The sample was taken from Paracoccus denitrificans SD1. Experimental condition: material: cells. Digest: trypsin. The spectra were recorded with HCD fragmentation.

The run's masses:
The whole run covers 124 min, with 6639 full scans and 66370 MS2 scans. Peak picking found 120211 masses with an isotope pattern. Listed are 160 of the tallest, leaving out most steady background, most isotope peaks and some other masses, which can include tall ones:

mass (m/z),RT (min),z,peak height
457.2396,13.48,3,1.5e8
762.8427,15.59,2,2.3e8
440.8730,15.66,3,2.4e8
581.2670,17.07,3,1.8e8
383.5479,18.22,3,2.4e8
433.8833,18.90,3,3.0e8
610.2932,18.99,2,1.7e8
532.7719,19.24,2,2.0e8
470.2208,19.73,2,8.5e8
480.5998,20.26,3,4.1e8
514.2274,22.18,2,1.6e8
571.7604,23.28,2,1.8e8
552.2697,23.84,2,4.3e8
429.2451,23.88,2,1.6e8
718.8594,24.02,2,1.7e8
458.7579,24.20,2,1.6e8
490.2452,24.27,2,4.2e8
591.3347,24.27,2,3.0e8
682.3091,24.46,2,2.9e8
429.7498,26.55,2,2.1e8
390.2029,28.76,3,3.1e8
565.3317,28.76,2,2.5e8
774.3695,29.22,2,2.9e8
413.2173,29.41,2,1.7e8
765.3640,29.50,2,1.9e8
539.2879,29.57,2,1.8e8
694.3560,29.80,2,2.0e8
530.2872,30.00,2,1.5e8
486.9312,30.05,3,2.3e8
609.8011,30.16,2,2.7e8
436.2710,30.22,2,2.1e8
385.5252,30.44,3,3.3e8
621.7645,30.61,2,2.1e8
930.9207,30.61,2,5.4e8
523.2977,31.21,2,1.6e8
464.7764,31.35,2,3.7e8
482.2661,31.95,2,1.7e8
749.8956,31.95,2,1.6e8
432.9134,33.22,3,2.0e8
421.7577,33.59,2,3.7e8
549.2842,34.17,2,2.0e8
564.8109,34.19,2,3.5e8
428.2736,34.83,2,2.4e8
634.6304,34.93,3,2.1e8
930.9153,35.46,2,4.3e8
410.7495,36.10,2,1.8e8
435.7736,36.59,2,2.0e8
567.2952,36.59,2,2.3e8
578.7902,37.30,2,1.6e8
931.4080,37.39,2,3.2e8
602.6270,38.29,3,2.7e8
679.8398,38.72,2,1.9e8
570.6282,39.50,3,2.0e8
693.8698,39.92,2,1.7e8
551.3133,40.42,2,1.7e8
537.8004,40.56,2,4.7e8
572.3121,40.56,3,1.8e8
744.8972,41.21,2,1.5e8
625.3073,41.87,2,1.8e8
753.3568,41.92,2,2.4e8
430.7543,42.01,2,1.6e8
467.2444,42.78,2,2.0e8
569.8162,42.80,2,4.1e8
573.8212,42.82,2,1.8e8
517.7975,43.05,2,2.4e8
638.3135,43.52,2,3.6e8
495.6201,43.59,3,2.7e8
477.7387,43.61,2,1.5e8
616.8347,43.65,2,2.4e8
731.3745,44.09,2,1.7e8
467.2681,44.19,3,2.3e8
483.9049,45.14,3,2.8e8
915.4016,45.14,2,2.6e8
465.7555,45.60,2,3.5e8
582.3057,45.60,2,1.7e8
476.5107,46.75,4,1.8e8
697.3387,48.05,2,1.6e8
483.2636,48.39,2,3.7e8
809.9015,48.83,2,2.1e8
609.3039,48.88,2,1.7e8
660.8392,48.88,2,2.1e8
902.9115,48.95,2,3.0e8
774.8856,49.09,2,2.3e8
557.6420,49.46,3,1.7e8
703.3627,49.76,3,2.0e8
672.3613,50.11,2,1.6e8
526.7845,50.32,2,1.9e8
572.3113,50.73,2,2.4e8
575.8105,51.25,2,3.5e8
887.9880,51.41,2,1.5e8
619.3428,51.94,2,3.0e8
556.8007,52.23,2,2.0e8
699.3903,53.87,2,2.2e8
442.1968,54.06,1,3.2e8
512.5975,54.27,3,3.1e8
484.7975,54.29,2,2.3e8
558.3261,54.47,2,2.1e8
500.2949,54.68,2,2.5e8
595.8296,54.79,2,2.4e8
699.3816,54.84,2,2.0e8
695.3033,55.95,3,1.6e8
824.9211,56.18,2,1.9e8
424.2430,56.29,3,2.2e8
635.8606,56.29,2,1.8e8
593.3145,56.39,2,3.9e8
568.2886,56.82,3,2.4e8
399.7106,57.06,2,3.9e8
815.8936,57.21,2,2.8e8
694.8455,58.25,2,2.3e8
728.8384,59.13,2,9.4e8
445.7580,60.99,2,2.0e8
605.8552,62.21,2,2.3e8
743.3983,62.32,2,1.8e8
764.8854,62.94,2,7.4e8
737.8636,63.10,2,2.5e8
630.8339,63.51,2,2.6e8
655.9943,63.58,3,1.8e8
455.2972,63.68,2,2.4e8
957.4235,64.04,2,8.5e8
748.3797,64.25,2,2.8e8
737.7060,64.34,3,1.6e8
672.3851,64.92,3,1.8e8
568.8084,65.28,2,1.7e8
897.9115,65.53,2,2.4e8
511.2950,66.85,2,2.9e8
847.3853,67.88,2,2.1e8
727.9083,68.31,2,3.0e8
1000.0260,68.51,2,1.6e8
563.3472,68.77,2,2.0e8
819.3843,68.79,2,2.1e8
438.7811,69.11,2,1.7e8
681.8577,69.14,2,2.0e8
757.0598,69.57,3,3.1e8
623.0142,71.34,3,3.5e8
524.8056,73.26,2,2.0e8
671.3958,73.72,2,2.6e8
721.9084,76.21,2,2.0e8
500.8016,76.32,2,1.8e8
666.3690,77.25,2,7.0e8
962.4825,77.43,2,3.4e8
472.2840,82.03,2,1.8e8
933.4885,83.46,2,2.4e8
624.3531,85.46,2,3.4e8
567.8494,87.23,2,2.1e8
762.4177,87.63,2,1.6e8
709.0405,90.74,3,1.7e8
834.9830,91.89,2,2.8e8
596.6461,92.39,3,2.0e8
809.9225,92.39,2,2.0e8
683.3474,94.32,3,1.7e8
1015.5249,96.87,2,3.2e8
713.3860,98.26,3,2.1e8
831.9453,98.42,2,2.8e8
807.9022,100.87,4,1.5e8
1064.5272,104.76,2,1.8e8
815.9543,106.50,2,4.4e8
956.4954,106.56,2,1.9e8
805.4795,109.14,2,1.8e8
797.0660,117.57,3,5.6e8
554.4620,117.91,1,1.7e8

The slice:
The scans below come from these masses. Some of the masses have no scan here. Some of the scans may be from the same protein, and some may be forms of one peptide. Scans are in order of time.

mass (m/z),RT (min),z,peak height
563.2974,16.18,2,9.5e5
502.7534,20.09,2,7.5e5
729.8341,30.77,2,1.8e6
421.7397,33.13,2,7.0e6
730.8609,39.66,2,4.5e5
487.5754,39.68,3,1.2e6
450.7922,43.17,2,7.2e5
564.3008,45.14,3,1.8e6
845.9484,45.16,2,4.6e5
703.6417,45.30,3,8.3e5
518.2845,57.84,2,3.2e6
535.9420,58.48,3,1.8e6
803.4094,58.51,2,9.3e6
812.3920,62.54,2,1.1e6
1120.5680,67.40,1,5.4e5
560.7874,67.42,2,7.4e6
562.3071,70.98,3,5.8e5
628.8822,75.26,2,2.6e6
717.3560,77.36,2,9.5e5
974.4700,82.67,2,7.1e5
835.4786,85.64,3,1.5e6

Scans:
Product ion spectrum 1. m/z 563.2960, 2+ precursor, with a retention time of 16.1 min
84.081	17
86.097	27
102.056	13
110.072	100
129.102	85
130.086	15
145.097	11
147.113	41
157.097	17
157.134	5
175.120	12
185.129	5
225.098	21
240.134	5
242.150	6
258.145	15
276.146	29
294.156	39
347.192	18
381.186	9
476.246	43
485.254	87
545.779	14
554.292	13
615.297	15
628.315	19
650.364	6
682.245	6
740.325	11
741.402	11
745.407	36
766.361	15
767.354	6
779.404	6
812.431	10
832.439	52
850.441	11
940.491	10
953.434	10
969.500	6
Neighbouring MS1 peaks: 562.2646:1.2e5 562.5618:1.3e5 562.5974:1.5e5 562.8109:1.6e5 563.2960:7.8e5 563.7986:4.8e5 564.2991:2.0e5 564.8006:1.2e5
Assigned peaks: 147.113 -> y1, 347.192 -> y3, 745.407 -> y7, 832.439 -> y8, 969.500 -> y9, 485.254 -> y9²⁺, 157.097 -> b2, 294.156 -> b3, 381.186 -> b4, 650.364 -> b7, 779.404 -> b8, 850.441 -> b9, 130.086 -> y1-NH3, 258.145 -> y2-H2O, 476.246 -> y9-H2O²⁺, 129.102 -> a2, 554.292 -> parent-H2O²⁺, 225.098 -> internal HS, 84.081 -> immonium K-NH3, 86.097 -> immonium L/I, 102.056 -> immonium E, 110.072 -> immonium H
Proposed peptide: GVHSGLVEAEK
Match probability: 0.99
From: PhoH-like protein (Pden_3692, A1B8B5)
Further peaks fit a co-eluting peptide: LAGAAISSHAAR (2+, m/z 562.81): 175.120 -> y1, 185.129 -> b2, 242.150 -> b3, 628.315 -> y6, 741.402 -> y7, 812.431 -> y8, 940.491 -> y10

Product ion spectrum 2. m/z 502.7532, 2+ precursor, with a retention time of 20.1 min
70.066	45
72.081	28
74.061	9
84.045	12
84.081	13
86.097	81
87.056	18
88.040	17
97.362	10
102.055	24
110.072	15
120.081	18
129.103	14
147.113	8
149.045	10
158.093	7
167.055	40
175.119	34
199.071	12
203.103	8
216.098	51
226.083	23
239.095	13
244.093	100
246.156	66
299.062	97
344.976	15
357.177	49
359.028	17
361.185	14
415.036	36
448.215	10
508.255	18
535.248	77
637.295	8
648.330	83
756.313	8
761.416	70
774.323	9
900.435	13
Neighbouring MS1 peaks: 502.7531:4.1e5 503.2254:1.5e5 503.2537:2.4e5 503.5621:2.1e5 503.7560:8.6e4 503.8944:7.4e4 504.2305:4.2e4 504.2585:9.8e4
Assigned peaks: 175.119 -> y1, 246.156 -> y2, 361.185 -> y3, 448.215 -> y4, 535.248 -> y5, 648.330 -> y6, 761.416 -> y7, 244.093 -> b2, 357.177 -> b3, 158.093 -> y1-NH3, 226.083 -> b2-H2O, 87.056 -> a1, 216.098 -> a2, 84.045 -> immonium E-H2O, 86.097 -> immonium L/I, 88.040 -> immonium D, 102.055 -> immonium E
Proposed peptide: NELISSDAR
Match probability: 0.99
From: GCN5-related N-acetyltransferase (Pden_4101, A1B9H3)

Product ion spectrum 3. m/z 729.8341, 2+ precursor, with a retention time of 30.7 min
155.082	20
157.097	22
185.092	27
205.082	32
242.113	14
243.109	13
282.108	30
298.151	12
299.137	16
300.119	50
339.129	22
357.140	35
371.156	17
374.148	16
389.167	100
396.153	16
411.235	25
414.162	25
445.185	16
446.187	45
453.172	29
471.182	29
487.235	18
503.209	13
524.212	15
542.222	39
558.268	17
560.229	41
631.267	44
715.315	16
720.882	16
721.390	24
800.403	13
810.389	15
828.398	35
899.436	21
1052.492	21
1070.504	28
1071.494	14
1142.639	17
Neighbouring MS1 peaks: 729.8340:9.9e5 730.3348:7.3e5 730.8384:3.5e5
Assigned peaks: 205.082 -> y2, 389.167 -> y4, 446.187 -> y5, 503.209 -> y6, 560.229 -> y7, 631.267 -> y8, 487.235 -> b6, 558.268 -> b7, 828.398 -> b11, 899.436 -> b12, 1070.504 -> b15, 371.156 -> y4-H2O, 542.222 -> y7-H2O, 810.389 -> b11-H2O, 1052.492 -> b15-H2O, 800.403 -> a11, 155.082 -> internal GP, 157.097 -> internal GV, 185.092 -> internal PS, 242.113 -> internal GPS, 243.109 -> internal AGGG, 282.108 -> internal PSD-H2O, 300.119 -> internal PSD, 357.140 -> internal GPSD
Proposed peptide: LAGGGMAGGGVAGGGPSDA
Match probability: 0.90
From: PhoH-like protein (Pden_3692, A1B8B5)

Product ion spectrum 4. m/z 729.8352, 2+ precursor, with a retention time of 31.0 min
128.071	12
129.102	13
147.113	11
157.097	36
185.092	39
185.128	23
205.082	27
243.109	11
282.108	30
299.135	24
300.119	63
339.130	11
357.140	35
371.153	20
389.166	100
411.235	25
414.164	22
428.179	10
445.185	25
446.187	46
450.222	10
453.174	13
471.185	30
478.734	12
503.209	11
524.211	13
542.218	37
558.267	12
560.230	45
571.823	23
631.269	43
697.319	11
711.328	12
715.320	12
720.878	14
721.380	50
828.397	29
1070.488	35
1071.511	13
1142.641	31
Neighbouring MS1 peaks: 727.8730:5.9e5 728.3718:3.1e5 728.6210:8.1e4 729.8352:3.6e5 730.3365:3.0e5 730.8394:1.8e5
Same precursor as scan 3 and at about the same time. Recurring here: that scan's b7, b11, y2, y4, y5, y6, y7 and y8.
Assigned peaks: 205.082 -> y2, 389.166 -> y4, 446.187 -> y5, 503.209 -> y6, 560.230 -> y7, 631.269 -> y8, 185.128 -> b2, 558.267 -> b7, 828.397 -> b11, 371.153 -> y4-H2O, 428.179 -> y5-H2O, 542.218 -> y7-H2O, 711.328 -> b10-H2O, 129.102 -> internal GV-CO, 157.097 -> internal GV, 185.092 -> internal PS, 243.109 -> internal AGGG, 282.108 -> internal PSD-H2O, 299.135 -> internal GGPS, 300.119 -> internal PSD, 357.140 -> internal GPSD
Proposed peptide: LAGGGMAGGGVAGGGPSDA
Match probability: 0.90
From: PhoH-like protein (Pden_3692, A1B8B5)

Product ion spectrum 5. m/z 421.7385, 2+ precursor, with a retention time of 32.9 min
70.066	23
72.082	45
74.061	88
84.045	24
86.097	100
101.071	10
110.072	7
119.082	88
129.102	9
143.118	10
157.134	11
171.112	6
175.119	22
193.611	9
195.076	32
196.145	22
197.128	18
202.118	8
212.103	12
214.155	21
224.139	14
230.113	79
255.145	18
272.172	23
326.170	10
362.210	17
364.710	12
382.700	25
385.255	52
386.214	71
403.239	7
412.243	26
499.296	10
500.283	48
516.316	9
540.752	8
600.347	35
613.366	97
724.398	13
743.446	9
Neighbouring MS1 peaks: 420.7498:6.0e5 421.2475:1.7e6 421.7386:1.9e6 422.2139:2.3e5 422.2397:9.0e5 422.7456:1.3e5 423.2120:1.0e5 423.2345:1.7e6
Assigned peaks: 175.119 -> y1, 272.172 -> y2, 385.255 -> y3, 500.283 -> y4, 613.366 -> y5, 230.113 -> b2, 255.145 -> y2-NH3, 724.398 -> y6-NH3, 362.210 -> y6-H2O²⁺, 212.103 -> b2-H2O, 326.170 -> b3-NH3, 74.061 -> a1, 202.118 -> a2, 70.066 -> immonium P, 84.045 -> immonium Q-NH3, 86.097 -> immonium L/I, 101.071 -> immonium Q
Proposed peptide: TQIDLPR
Match probability: 0.99
From: PhoH-like protein (Pden_3692, A1B8B5)

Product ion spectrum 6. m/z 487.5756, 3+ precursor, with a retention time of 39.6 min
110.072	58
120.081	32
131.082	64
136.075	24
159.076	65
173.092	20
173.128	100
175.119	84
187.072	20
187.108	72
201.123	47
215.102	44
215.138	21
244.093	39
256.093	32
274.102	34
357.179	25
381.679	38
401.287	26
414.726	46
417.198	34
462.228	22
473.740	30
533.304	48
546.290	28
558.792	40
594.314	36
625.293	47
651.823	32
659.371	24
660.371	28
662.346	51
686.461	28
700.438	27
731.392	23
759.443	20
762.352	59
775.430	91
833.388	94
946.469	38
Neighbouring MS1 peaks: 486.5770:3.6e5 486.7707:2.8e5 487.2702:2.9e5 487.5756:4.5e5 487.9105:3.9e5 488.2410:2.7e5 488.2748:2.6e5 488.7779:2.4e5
Assigned peaks: 175.119 -> y1, 462.228 -> y4, 625.293 -> y5, 762.352 -> y6, 381.679 -> y6²⁺, 833.388 -> y7, 417.198 -> y7²⁺, 946.469 -> y8, 473.740 -> y8²⁺, 558.792 -> y10²⁺, 594.314 -> y11²⁺, 651.823 -> y12²⁺, 159.076 -> b2, 274.102 -> b3, 256.093 -> b3-H2O, 131.082 -> a2, 173.092 -> internal TA, 187.072 -> internal DA, 244.093 -> internal DAG, 357.179 -> internal DAGL, 110.072 -> immonium H, 136.075 -> immonium Y
Proposed peptide: ASDAGLIAHYTADR
Match probability: 0.99
From: GCN5-related N-acetyltransferase (Pden_4101, A1B9H3)

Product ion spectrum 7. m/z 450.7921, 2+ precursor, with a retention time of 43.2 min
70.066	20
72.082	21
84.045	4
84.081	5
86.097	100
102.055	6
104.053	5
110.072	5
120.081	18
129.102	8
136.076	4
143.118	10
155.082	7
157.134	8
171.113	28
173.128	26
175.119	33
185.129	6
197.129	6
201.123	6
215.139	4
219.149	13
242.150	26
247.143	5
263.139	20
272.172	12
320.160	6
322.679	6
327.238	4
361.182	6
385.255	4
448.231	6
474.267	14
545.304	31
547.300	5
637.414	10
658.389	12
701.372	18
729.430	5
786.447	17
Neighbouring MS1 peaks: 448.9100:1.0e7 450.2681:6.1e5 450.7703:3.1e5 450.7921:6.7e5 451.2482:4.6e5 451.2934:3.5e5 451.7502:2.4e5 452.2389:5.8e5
Assigned peaks: 175.119 -> y1, 385.255 -> y3, 247.143 -> b2, 637.414 -> y5-NH3, 219.149 -> a2, 70.066 -> immonium P, 72.082 -> immonium V, 86.097 -> immonium L/I, 120.081 -> immonium F
Proposed peptide: FVLRPLR
Match probability: 0.80
Close rivals: anything else 0.20
From: GCN5-related N-acetyltransferase (Pden_4101, A1B9H3), if the peptide is right

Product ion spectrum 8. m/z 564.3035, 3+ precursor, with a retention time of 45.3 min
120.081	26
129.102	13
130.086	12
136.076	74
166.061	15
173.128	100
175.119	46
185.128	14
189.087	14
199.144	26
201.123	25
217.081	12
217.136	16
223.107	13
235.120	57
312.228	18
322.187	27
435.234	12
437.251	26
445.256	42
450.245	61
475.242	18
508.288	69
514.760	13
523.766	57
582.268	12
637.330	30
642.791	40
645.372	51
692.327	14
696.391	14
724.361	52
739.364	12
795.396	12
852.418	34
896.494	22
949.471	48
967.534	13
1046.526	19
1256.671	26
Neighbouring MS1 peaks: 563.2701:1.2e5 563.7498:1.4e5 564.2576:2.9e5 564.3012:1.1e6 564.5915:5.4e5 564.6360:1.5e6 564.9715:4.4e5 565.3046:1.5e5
Assigned peaks: 175.119 -> y1, 437.251 -> y3, 508.288 -> y4, 637.330 -> y5, 724.361 -> y6, 795.396 -> y7, 852.418 -> y8, 949.471 -> y9, 475.242 -> y9²⁺, 1046.526 -> y10, 523.766 -> y10²⁺, 1256.671 -> y12, 201.123 -> b2, 435.234 -> b4, 645.372 -> b6, 896.494 -> b9, 967.534 -> b10, 514.760 -> y10-H2O²⁺, 173.128 -> a2, 189.087 -> internal SE-CO, 217.081 -> internal SE, 235.120 -> internal PH, 445.256 -> internal IPHP, 136.076 -> immonium Y
Proposed peptide: SIPHPLPPGASEAYVR
Match probability: 0.99
From: GCN5-related N-acetyltransferase (Pden_4101, A1B9H3)

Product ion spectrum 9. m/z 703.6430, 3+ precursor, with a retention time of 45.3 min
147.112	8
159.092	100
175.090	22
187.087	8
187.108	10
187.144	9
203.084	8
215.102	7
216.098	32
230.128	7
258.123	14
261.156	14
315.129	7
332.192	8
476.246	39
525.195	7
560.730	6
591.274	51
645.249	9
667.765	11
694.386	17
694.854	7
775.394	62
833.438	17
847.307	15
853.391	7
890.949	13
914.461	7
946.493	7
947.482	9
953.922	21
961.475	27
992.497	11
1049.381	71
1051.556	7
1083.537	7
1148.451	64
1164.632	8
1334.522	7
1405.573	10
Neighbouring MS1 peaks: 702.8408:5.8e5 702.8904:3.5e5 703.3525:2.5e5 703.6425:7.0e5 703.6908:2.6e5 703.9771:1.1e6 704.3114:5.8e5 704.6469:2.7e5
Assigned peaks: 147.112 -> y1, 261.156 -> y2, 332.192 -> y3, 476.246 -> y5, 591.274 -> y6, 775.394 -> y8, 961.475 -> y9, 953.922 -> y17²⁺, 203.084 -> b2, 1049.381 -> b9, 525.195 -> b9²⁺, 1148.451 -> b10, 1334.522 -> b11, 667.765 -> b11²⁺, 1405.573 -> b12, 175.090 -> a2, 187.108 -> internal DV-CO, 215.102 -> internal DV, 216.098 -> internal GSA, 230.128 -> internal WA-CO, 258.123 -> internal WA, 159.092 -> immonium W
Proposed peptide: AMSDERDEDVWAIDGSANK
Match probability: 0.99
From: GCN5-related N-acetyltransferase (Pden_4101, A1B9H3)

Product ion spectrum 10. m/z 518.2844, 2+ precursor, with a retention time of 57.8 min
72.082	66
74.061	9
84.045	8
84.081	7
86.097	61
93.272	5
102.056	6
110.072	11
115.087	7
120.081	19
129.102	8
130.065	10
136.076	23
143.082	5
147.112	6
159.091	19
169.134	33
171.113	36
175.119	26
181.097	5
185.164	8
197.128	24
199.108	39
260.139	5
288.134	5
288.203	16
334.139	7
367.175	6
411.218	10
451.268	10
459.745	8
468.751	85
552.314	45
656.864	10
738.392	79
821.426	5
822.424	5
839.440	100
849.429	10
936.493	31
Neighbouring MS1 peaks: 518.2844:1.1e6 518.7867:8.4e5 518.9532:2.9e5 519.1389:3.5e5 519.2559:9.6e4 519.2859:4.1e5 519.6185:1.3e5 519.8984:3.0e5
Assigned peaks: 175.119 -> y1, 288.203 -> y2, 451.268 -> y3, 552.314 -> y4, 738.392 -> y5, 839.440 -> y6, 936.493 -> y7, 468.751 -> y7²⁺, 197.128 -> b2, 821.426 -> y6-H2O, 411.218 -> y6-H2O²⁺, 459.745 -> y7-H2O²⁺, 169.134 -> a2, 171.113 -> internal PT-CO, 181.097 -> internal PT-H2O, 199.108 -> internal PT, 260.139 -> internal TW-CO, 288.134 -> internal TW, 72.082 -> immonium V, 74.061 -> immonium T, 86.097 -> immonium L/I, 136.076 -> immonium Y, 159.091 -> immonium W
Proposed peptide: VPTWTYLR
Match probability: 0.99
From: GCN5-related N-acetyltransferase (Pden_4101, A1B9H3)

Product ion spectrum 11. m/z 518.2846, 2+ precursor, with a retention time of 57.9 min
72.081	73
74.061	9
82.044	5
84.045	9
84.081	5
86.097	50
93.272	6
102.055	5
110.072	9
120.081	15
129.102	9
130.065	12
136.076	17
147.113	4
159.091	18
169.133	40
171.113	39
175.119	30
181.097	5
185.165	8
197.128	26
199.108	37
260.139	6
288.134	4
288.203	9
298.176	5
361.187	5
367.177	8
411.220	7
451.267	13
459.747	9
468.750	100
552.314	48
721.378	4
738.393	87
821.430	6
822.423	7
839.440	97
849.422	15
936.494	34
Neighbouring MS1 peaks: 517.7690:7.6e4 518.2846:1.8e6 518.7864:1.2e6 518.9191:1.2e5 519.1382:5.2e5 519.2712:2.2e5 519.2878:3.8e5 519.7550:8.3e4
Same precursor as scan 10 and at about the same time. Recurring here: scan 10's y1, y2, y3, y4, y5, y6, y7 and y7²⁺.
Assigned peaks: 175.119 -> y1, 288.203 -> y2, 451.267 -> y3, 552.314 -> y4, 738.393 -> y5, 839.440 -> y6, 936.494 -> y7, 468.750 -> y7²⁺, 197.128 -> b2, 298.176 -> b3, 361.187 -> y5-NH3²⁺, 821.430 -> y6-H2O, 411.220 -> y6-H2O²⁺, 459.747 -> y7-H2O²⁺, 169.133 -> a2, 171.113 -> internal PT-CO, 181.097 -> internal PT-H2O, 199.108 -> internal PT, 260.139 -> internal TW-CO, 288.134 -> internal TW, 72.081 -> immonium V, 74.061 -> immonium T, 86.097 -> immonium L/I, 136.076 -> immonium Y, 159.091 -> immonium W
Proposed peptide: VPTWTYLR
Match probability: 0.99
From: GCN5-related N-acetyltransferase (Pden_4101, A1B9H3)

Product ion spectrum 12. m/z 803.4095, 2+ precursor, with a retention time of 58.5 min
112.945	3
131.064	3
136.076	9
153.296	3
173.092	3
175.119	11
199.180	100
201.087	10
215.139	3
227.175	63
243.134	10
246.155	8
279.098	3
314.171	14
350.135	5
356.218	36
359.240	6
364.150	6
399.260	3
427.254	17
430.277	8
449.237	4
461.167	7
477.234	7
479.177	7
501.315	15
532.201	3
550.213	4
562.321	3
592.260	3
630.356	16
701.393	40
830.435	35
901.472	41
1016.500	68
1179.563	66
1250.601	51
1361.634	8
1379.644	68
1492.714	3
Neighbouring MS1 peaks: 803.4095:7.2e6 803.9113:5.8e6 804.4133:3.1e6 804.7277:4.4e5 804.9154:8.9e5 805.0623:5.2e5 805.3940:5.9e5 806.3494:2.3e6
Assigned peaks: 175.119 -> y1, 246.155 -> y2, 359.240 -> y3, 430.277 -> y4, 501.315 -> y5, 630.356 -> y6, 701.393 -> y7, 830.435 -> y8, 901.472 -> y9, 1016.500 -> y10, 1179.563 -> y11, 1250.601 -> y12, 1379.644 -> y13, 1492.714 -> y14, 227.175 -> b2, 356.218 -> b3, 427.254 -> b4, 1361.634 -> y13-H2O, 199.180 -> a2, 399.260 -> a4, 173.092 -> internal EA-CO, 201.087 -> internal EA, 215.139 -> internal IE-CO, 243.134 -> internal IE, 279.098 -> internal YD, 314.171 -> internal IEA, 350.135 -> internal AYD, 364.150 -> internal EAY, 477.234 -> internal IEAY, 479.177 -> internal EAYD, 136.076 -> immonium Y
Proposed peptide: IIEAYDAEAEAALAR
Match probability: 0.99
From: PhoH-like protein (Pden_3692, A1B8B5)

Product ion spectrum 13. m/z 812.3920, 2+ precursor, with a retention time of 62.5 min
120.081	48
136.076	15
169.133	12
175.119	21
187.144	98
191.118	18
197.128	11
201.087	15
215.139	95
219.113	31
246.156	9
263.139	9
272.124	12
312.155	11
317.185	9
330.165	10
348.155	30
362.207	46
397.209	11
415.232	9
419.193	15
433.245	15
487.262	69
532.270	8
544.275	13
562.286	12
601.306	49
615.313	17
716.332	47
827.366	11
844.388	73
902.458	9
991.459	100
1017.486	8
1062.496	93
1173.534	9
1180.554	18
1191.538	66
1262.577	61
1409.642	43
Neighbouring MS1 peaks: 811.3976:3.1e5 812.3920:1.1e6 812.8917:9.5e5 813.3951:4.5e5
Assigned peaks: 175.119 -> y1, 246.156 -> y2, 487.262 -> y5, 601.306 -> y6, 716.332 -> y7, 844.388 -> y8, 991.459 -> y9, 1062.496 -> y10, 1191.538 -> y11, 1262.577 -> y12, 1409.642 -> y13, 215.139 -> b2, 362.207 -> b3, 433.245 -> b4, 562.286 -> b5, 827.366 -> y8-NH3, 1173.534 -> y11-H2O, 197.128 -> b2-H2O, 415.232 -> b4-H2O, 544.275 -> b5-H2O, 615.313 -> b6-H2O, 187.144 -> a2, 191.118 -> internal FA-CO, 201.087 -> internal AE, 219.113 -> internal FA, 272.124 -> internal AEA, 348.155 -> internal FAE, 419.193 -> internal FAEA, 120.081 -> immonium F
Proposed peptide: TLFAEAFQDNPGSAR
Match probability: 0.99
From: GCN5-related N-acetyltransferase (Pden_4101, A1B9H3)
Further peaks fit a co-eluting peptide: ISEIYDGALEIEDR (2+, m/z 811.90): 330.165 -> b3, 532.270 -> y4, 902.458 -> y8, 1017.486 -> y9, 1180.554 -> y10

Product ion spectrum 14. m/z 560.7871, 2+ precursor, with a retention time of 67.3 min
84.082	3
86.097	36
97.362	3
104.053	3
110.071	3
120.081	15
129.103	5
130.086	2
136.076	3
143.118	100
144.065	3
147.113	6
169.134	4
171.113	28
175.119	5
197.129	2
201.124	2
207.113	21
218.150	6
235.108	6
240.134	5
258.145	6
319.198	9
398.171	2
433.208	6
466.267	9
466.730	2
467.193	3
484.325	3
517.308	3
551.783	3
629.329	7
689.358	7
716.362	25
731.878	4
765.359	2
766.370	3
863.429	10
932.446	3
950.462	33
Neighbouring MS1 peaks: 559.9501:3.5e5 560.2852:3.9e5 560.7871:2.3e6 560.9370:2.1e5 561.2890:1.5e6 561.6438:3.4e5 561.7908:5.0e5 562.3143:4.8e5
Assigned peaks: 147.113 -> y1, 218.150 -> y2, 319.198 -> y3, 466.267 -> y4, 629.329 -> y5, 716.362 -> y6, 863.429 -> y7, 950.462 -> y8, 171.113 -> b2, 258.145 -> b3, 129.103 -> y1-H2O, 130.086 -> y1-NH3, 201.124 -> y2-NH3, 932.446 -> y8-H2O, 466.730 -> y8-H2O²⁺, 240.134 -> b3-H2O, 143.118 -> a2, 551.783 -> parent-H2O²⁺, 207.113 -> internal SF-CO, 235.108 -> internal SF, 398.171 -> internal FSY, 84.082 -> immonium K-NH3, 86.097 -> immonium L/I, 120.081 -> immonium F, 136.076 -> immonium Y
Proposed peptide: GISFSYFTAK
Match probability: 0.99
From: PhoH-like protein (Pden_3692, A1B8B5)

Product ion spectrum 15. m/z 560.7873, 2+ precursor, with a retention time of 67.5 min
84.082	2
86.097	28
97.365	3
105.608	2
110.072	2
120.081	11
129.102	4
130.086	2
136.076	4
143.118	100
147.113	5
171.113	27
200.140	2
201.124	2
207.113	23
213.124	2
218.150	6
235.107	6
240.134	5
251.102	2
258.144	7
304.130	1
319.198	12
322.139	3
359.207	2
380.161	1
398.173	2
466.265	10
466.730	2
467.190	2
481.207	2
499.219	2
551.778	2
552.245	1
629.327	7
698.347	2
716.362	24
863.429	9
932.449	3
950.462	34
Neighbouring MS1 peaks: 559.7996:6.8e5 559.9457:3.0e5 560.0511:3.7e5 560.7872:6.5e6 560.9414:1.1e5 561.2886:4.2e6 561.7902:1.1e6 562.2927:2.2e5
The same precursor as scan 14 and at about the same time. Shared peaks include scan 14's y1, y2, y3, y4, y5, y6, y7 and y8.
Assigned peaks: 147.113 -> y1, 218.150 -> y2, 319.198 -> y3, 466.265 -> y4, 629.327 -> y5, 716.362 -> y6, 863.429 -> y7, 950.462 -> y8, 171.113 -> b2, 258.144 -> b3, 129.102 -> y1-H2O, 130.086 -> y1-NH3, 200.140 -> y2-H2O, 201.124 -> y2-NH3, 698.347 -> y6-H2O, 932.449 -> y8-H2O, 466.730 -> y8-H2O²⁺, 240.134 -> b3-H2O, 143.118 -> a2, 551.778 -> parent-H2O²⁺, 207.113 -> internal SF-CO, 235.107 -> internal SF, 251.102 -> internal SY, 304.130 -> internal SFS-H2O, 322.139 -> internal SFS, 380.161 -> internal FSY-H2O, 398.173 -> internal FSY, 499.219 -> internal SYFT, 84.082 -> immonium K-NH3, 86.097 -> immonium L/I, 120.081 -> immonium F, 136.076 -> immonium Y
Proposed peptide: GISFSYFTAK
Match probability: 0.99
From: PhoH-like protein (Pden_3692, A1B8B5)

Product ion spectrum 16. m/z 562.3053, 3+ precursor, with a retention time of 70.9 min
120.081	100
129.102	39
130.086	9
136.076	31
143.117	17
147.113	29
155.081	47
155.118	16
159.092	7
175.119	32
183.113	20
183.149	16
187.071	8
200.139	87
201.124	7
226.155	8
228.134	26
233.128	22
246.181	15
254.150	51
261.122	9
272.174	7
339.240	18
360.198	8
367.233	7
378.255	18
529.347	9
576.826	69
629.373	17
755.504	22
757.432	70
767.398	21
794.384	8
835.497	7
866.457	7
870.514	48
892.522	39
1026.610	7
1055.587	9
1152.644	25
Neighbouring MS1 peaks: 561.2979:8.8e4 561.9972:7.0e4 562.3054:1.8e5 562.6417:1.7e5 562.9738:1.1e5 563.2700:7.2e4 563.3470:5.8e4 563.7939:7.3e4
Assigned peaks: 147.113 -> y1, 246.181 -> y2, 835.497 -> y7, 892.522 -> y8, 1055.587 -> y9, 1152.644 -> y10, 576.826 -> y10²⁺, 228.134 -> b2, 129.102 -> y1-H2O, 130.086 -> y1-NH3, 200.139 -> a2, 155.081 -> internal GP, 233.128 -> internal PY-CO, 261.122 -> internal PY, 120.081 -> immonium F, 136.076 -> immonium Y
Proposed peptide: NLTGFPYGPEHLIVK
Match probability: 0.98
From: Creatinase (Pden_1738, A1B2U1)

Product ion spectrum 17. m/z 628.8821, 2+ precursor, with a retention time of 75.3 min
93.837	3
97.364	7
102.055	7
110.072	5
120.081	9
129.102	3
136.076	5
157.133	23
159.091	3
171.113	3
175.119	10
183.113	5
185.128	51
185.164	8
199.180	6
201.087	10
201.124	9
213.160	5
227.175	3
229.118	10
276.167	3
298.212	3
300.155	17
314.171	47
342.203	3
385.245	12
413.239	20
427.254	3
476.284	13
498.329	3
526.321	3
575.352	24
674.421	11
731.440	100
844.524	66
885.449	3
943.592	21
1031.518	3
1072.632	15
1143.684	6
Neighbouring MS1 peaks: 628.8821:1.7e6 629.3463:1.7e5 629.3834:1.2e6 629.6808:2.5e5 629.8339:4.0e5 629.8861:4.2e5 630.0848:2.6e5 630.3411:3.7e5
Assigned peaks: 175.119 -> y1, 276.167 -> y2, 476.284 -> y4, 575.352 -> y5, 674.421 -> y6, 731.440 -> y7, 844.524 -> y8, 943.592 -> y9, 1072.632 -> y10, 185.128 -> b2, 314.171 -> b3, 413.239 -> b4, 526.321 -> b5, 157.133 -> a2, 385.245 -> a4, 498.329 -> a5, 171.113 -> internal LG, 183.113 -> internal SL-H2O, 185.164 -> internal VL-CO, 201.087 -> internal AE, 201.124 -> internal SL, 213.160 -> internal VL, 229.118 -> internal EV, 300.155 -> internal AEV, 342.203 -> internal EVL, 102.055 -> immonium E
Proposed peptide: LAEVLGVVSLTR
Match probability: 0.99
From: GCN5-related N-acetyltransferase (Pden_4101, A1B9H3)

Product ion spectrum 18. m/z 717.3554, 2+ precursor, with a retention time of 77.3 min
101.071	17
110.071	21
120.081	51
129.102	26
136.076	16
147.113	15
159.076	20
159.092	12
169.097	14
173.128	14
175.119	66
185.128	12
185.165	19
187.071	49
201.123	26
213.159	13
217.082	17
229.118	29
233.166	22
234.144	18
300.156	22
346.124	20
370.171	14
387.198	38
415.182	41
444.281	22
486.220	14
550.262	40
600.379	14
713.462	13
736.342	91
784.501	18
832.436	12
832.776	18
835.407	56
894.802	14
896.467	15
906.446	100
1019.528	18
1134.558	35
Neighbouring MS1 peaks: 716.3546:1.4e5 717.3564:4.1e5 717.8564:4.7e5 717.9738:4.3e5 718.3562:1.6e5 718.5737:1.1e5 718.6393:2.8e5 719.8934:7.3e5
Assigned peaks: 175.119 -> y1, 387.198 -> y3, 550.262 -> y4, 736.342 -> y5, 835.407 -> y6, 906.446 -> y7, 1019.528 -> y8, 1134.558 -> y9, 187.071 -> b2, 300.156 -> b3, 415.182 -> b4, 370.171 -> y3-NH3, 159.076 -> a2, 185.128 -> internal IA, 201.123 -> internal ID-CO, 229.118 -> internal ID, 136.076 -> immonium Y, 159.092 -> immonium W
Proposed peptide: GEIDIAVWYPDR
Match probability: 0.99
From: Extracellular solute-binding protein, family 1 (Pden_5047, A1BC63)

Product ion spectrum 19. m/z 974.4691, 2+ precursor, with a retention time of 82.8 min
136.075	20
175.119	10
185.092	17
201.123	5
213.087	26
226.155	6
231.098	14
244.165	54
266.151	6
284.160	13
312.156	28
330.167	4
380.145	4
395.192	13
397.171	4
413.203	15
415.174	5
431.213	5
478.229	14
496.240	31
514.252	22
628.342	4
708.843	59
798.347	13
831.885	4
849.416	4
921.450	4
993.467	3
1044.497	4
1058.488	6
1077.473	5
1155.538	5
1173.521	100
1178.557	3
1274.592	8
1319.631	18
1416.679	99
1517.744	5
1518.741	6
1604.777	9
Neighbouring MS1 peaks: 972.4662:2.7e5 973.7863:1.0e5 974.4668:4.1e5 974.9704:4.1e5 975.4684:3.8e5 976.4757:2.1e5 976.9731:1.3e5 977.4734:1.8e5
Assigned peaks: 244.165 -> y2, 1319.631 -> y11, 1416.679 -> y12, 708.843 -> y12²⁺, 1517.744 -> y13, 231.098 -> b2, 330.167 -> b3, 431.213 -> b4, 226.155 -> y2-H2O, 213.087 -> b2-H2O, 312.156 -> b3-H2O, 413.203 -> b4-H2O, 514.252 -> b5-H2O, 201.123 -> internal TV, 1518.741 -> y13+i
Proposed peptide: ETVTTPPTSWNDLFDPK
Match probability: 0.90
From: Extracellular solute-binding protein, family 1 (Pden_5047, A1BC63)

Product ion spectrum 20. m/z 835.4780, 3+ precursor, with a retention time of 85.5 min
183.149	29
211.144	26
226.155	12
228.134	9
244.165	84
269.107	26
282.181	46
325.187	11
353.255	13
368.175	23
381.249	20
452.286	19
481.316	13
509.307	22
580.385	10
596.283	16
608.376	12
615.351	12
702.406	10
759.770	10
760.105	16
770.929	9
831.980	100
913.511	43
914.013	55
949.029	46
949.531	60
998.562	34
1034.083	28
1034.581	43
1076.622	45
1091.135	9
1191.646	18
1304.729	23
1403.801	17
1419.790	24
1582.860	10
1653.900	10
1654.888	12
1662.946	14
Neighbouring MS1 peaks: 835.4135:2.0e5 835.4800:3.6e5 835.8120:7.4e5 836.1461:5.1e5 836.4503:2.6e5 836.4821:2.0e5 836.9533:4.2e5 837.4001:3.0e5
Assigned peaks: 244.165 -> y2, 1662.946 -> y16, 831.980 -> y16²⁺, 913.511 -> y17²⁺, 949.029 -> y18²⁺, 998.562 -> y19²⁺, 1034.083 -> y20²⁺, 759.770 -> y22³⁺, 228.134 -> b3, 325.187 -> b4, 509.307 -> b6, 608.376 -> b7, 226.155 -> y2-H2O, 481.316 -> a6, 580.385 -> a7, 282.181 -> internal PLA, 381.249 -> internal GLPL, 452.286 -> internal PLAVA, 615.351 -> internal PLAVAY, 760.105 -> y22³⁺+i, 914.013 -> y17²⁺+i, 949.531 -> y18²⁺+i, 1034.581 -> y20²⁺+i
Proposed peptide: GGLPLAVAYPQEGAVGIRPTISIPK
Match probability: 0.90
From: Extracellular solute-binding protein, family 1 (Pden_5047, A1BC63)

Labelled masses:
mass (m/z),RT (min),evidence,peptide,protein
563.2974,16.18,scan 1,GVHSGLVEAEK,PhoH-like protein (A1B8B5)
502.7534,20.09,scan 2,NELISSDAR,GCN5-related N-acetyltransferase (A1B9H3)
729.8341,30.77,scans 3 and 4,LAGGGMAGGGVAGGGPSDA,PhoH-like protein (A1B8B5)
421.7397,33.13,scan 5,TQIDLPR,PhoH-like protein (A1B8B5)
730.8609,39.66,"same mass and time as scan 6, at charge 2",ASDAGLIAHYTADR,GCN5-related N-acetyltransferase (A1B9H3)
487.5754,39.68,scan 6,ASDAGLIAHYTADR,GCN5-related N-acetyltransferase (A1B9H3)
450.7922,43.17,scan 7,FVLRPLR (uncertain),"GCN5-related N-acetyltransferase (A1B9H3), if the peptide is right"
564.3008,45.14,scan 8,SIPHPLPPGASEAYVR,GCN5-related N-acetyltransferase (A1B9H3)
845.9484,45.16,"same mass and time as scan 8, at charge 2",SIPHPLPPGASEAYVR,GCN5-related N-acetyltransferase (A1B9H3)
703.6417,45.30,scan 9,AMSDERDEDVWAIDGSANK,GCN5-related N-acetyltransferase (A1B9H3)
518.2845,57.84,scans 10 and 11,VPTWTYLR,GCN5-related N-acetyltransferase (A1B9H3)
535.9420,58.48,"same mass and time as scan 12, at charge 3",IIEAYDAEAEAALAR,PhoH-like protein (A1B8B5)
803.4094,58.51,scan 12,IIEAYDAEAEAALAR,PhoH-like protein (A1B8B5)
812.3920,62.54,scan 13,TLFAEAFQDNPGSAR,GCN5-related N-acetyltransferase (A1B9H3)
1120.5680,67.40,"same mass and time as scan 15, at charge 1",GISFSYFTAK,PhoH-like protein (A1B8B5)
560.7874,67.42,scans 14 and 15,GISFSYFTAK,PhoH-like protein (A1B8B5)
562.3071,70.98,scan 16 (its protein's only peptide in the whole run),NLTGFPYGPEHLIVK,Creatinase (A1B2U1) (rests on one peptide)
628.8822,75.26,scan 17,LAEVLGVVSLTR,GCN5-related N-acetyltransferase (A1B9H3)
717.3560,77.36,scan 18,GEIDIAVWYPDR,"Extracellular solute-binding protein, family 1 (A1BC63)"
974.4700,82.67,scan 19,ETVTTPPTSWNDLFDPK,"Extracellular solute-binding protein, family 1 (A1BC63)"
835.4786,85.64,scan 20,GGLPLAVAYPQEGAVGIRPTISIPK,"Extracellular solute-binding protein, family 1 (A1BC63)"

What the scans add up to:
- Scans 1, 3, 4, 5, 12, 14 and 15: 5 peptides of PhoH-like protein (Pden_3692, A1B8B5). These scans cover residues 281-298, 305-314, 325-339 and 357-375 of its 375 residues.
- Scans 2, 6, 8, 9, 10, 11, 13 and 17: 7 peptides of GCN5-related N-acetyltransferase (Pden_4101, A1B9H3). These scans cover residues 2-10, 26-39, 47-62, 64-94, 133-147 and 171-178 of its 181 residues. Scan 7 may belong here too.
- Scans 18, 19 and 20: 3 peptides of Extracellular solute-binding protein, family 1 (Pden_5047, A1BC63). These scans cover residues 135-151, 215-226 and 233-257 of its 338 residues.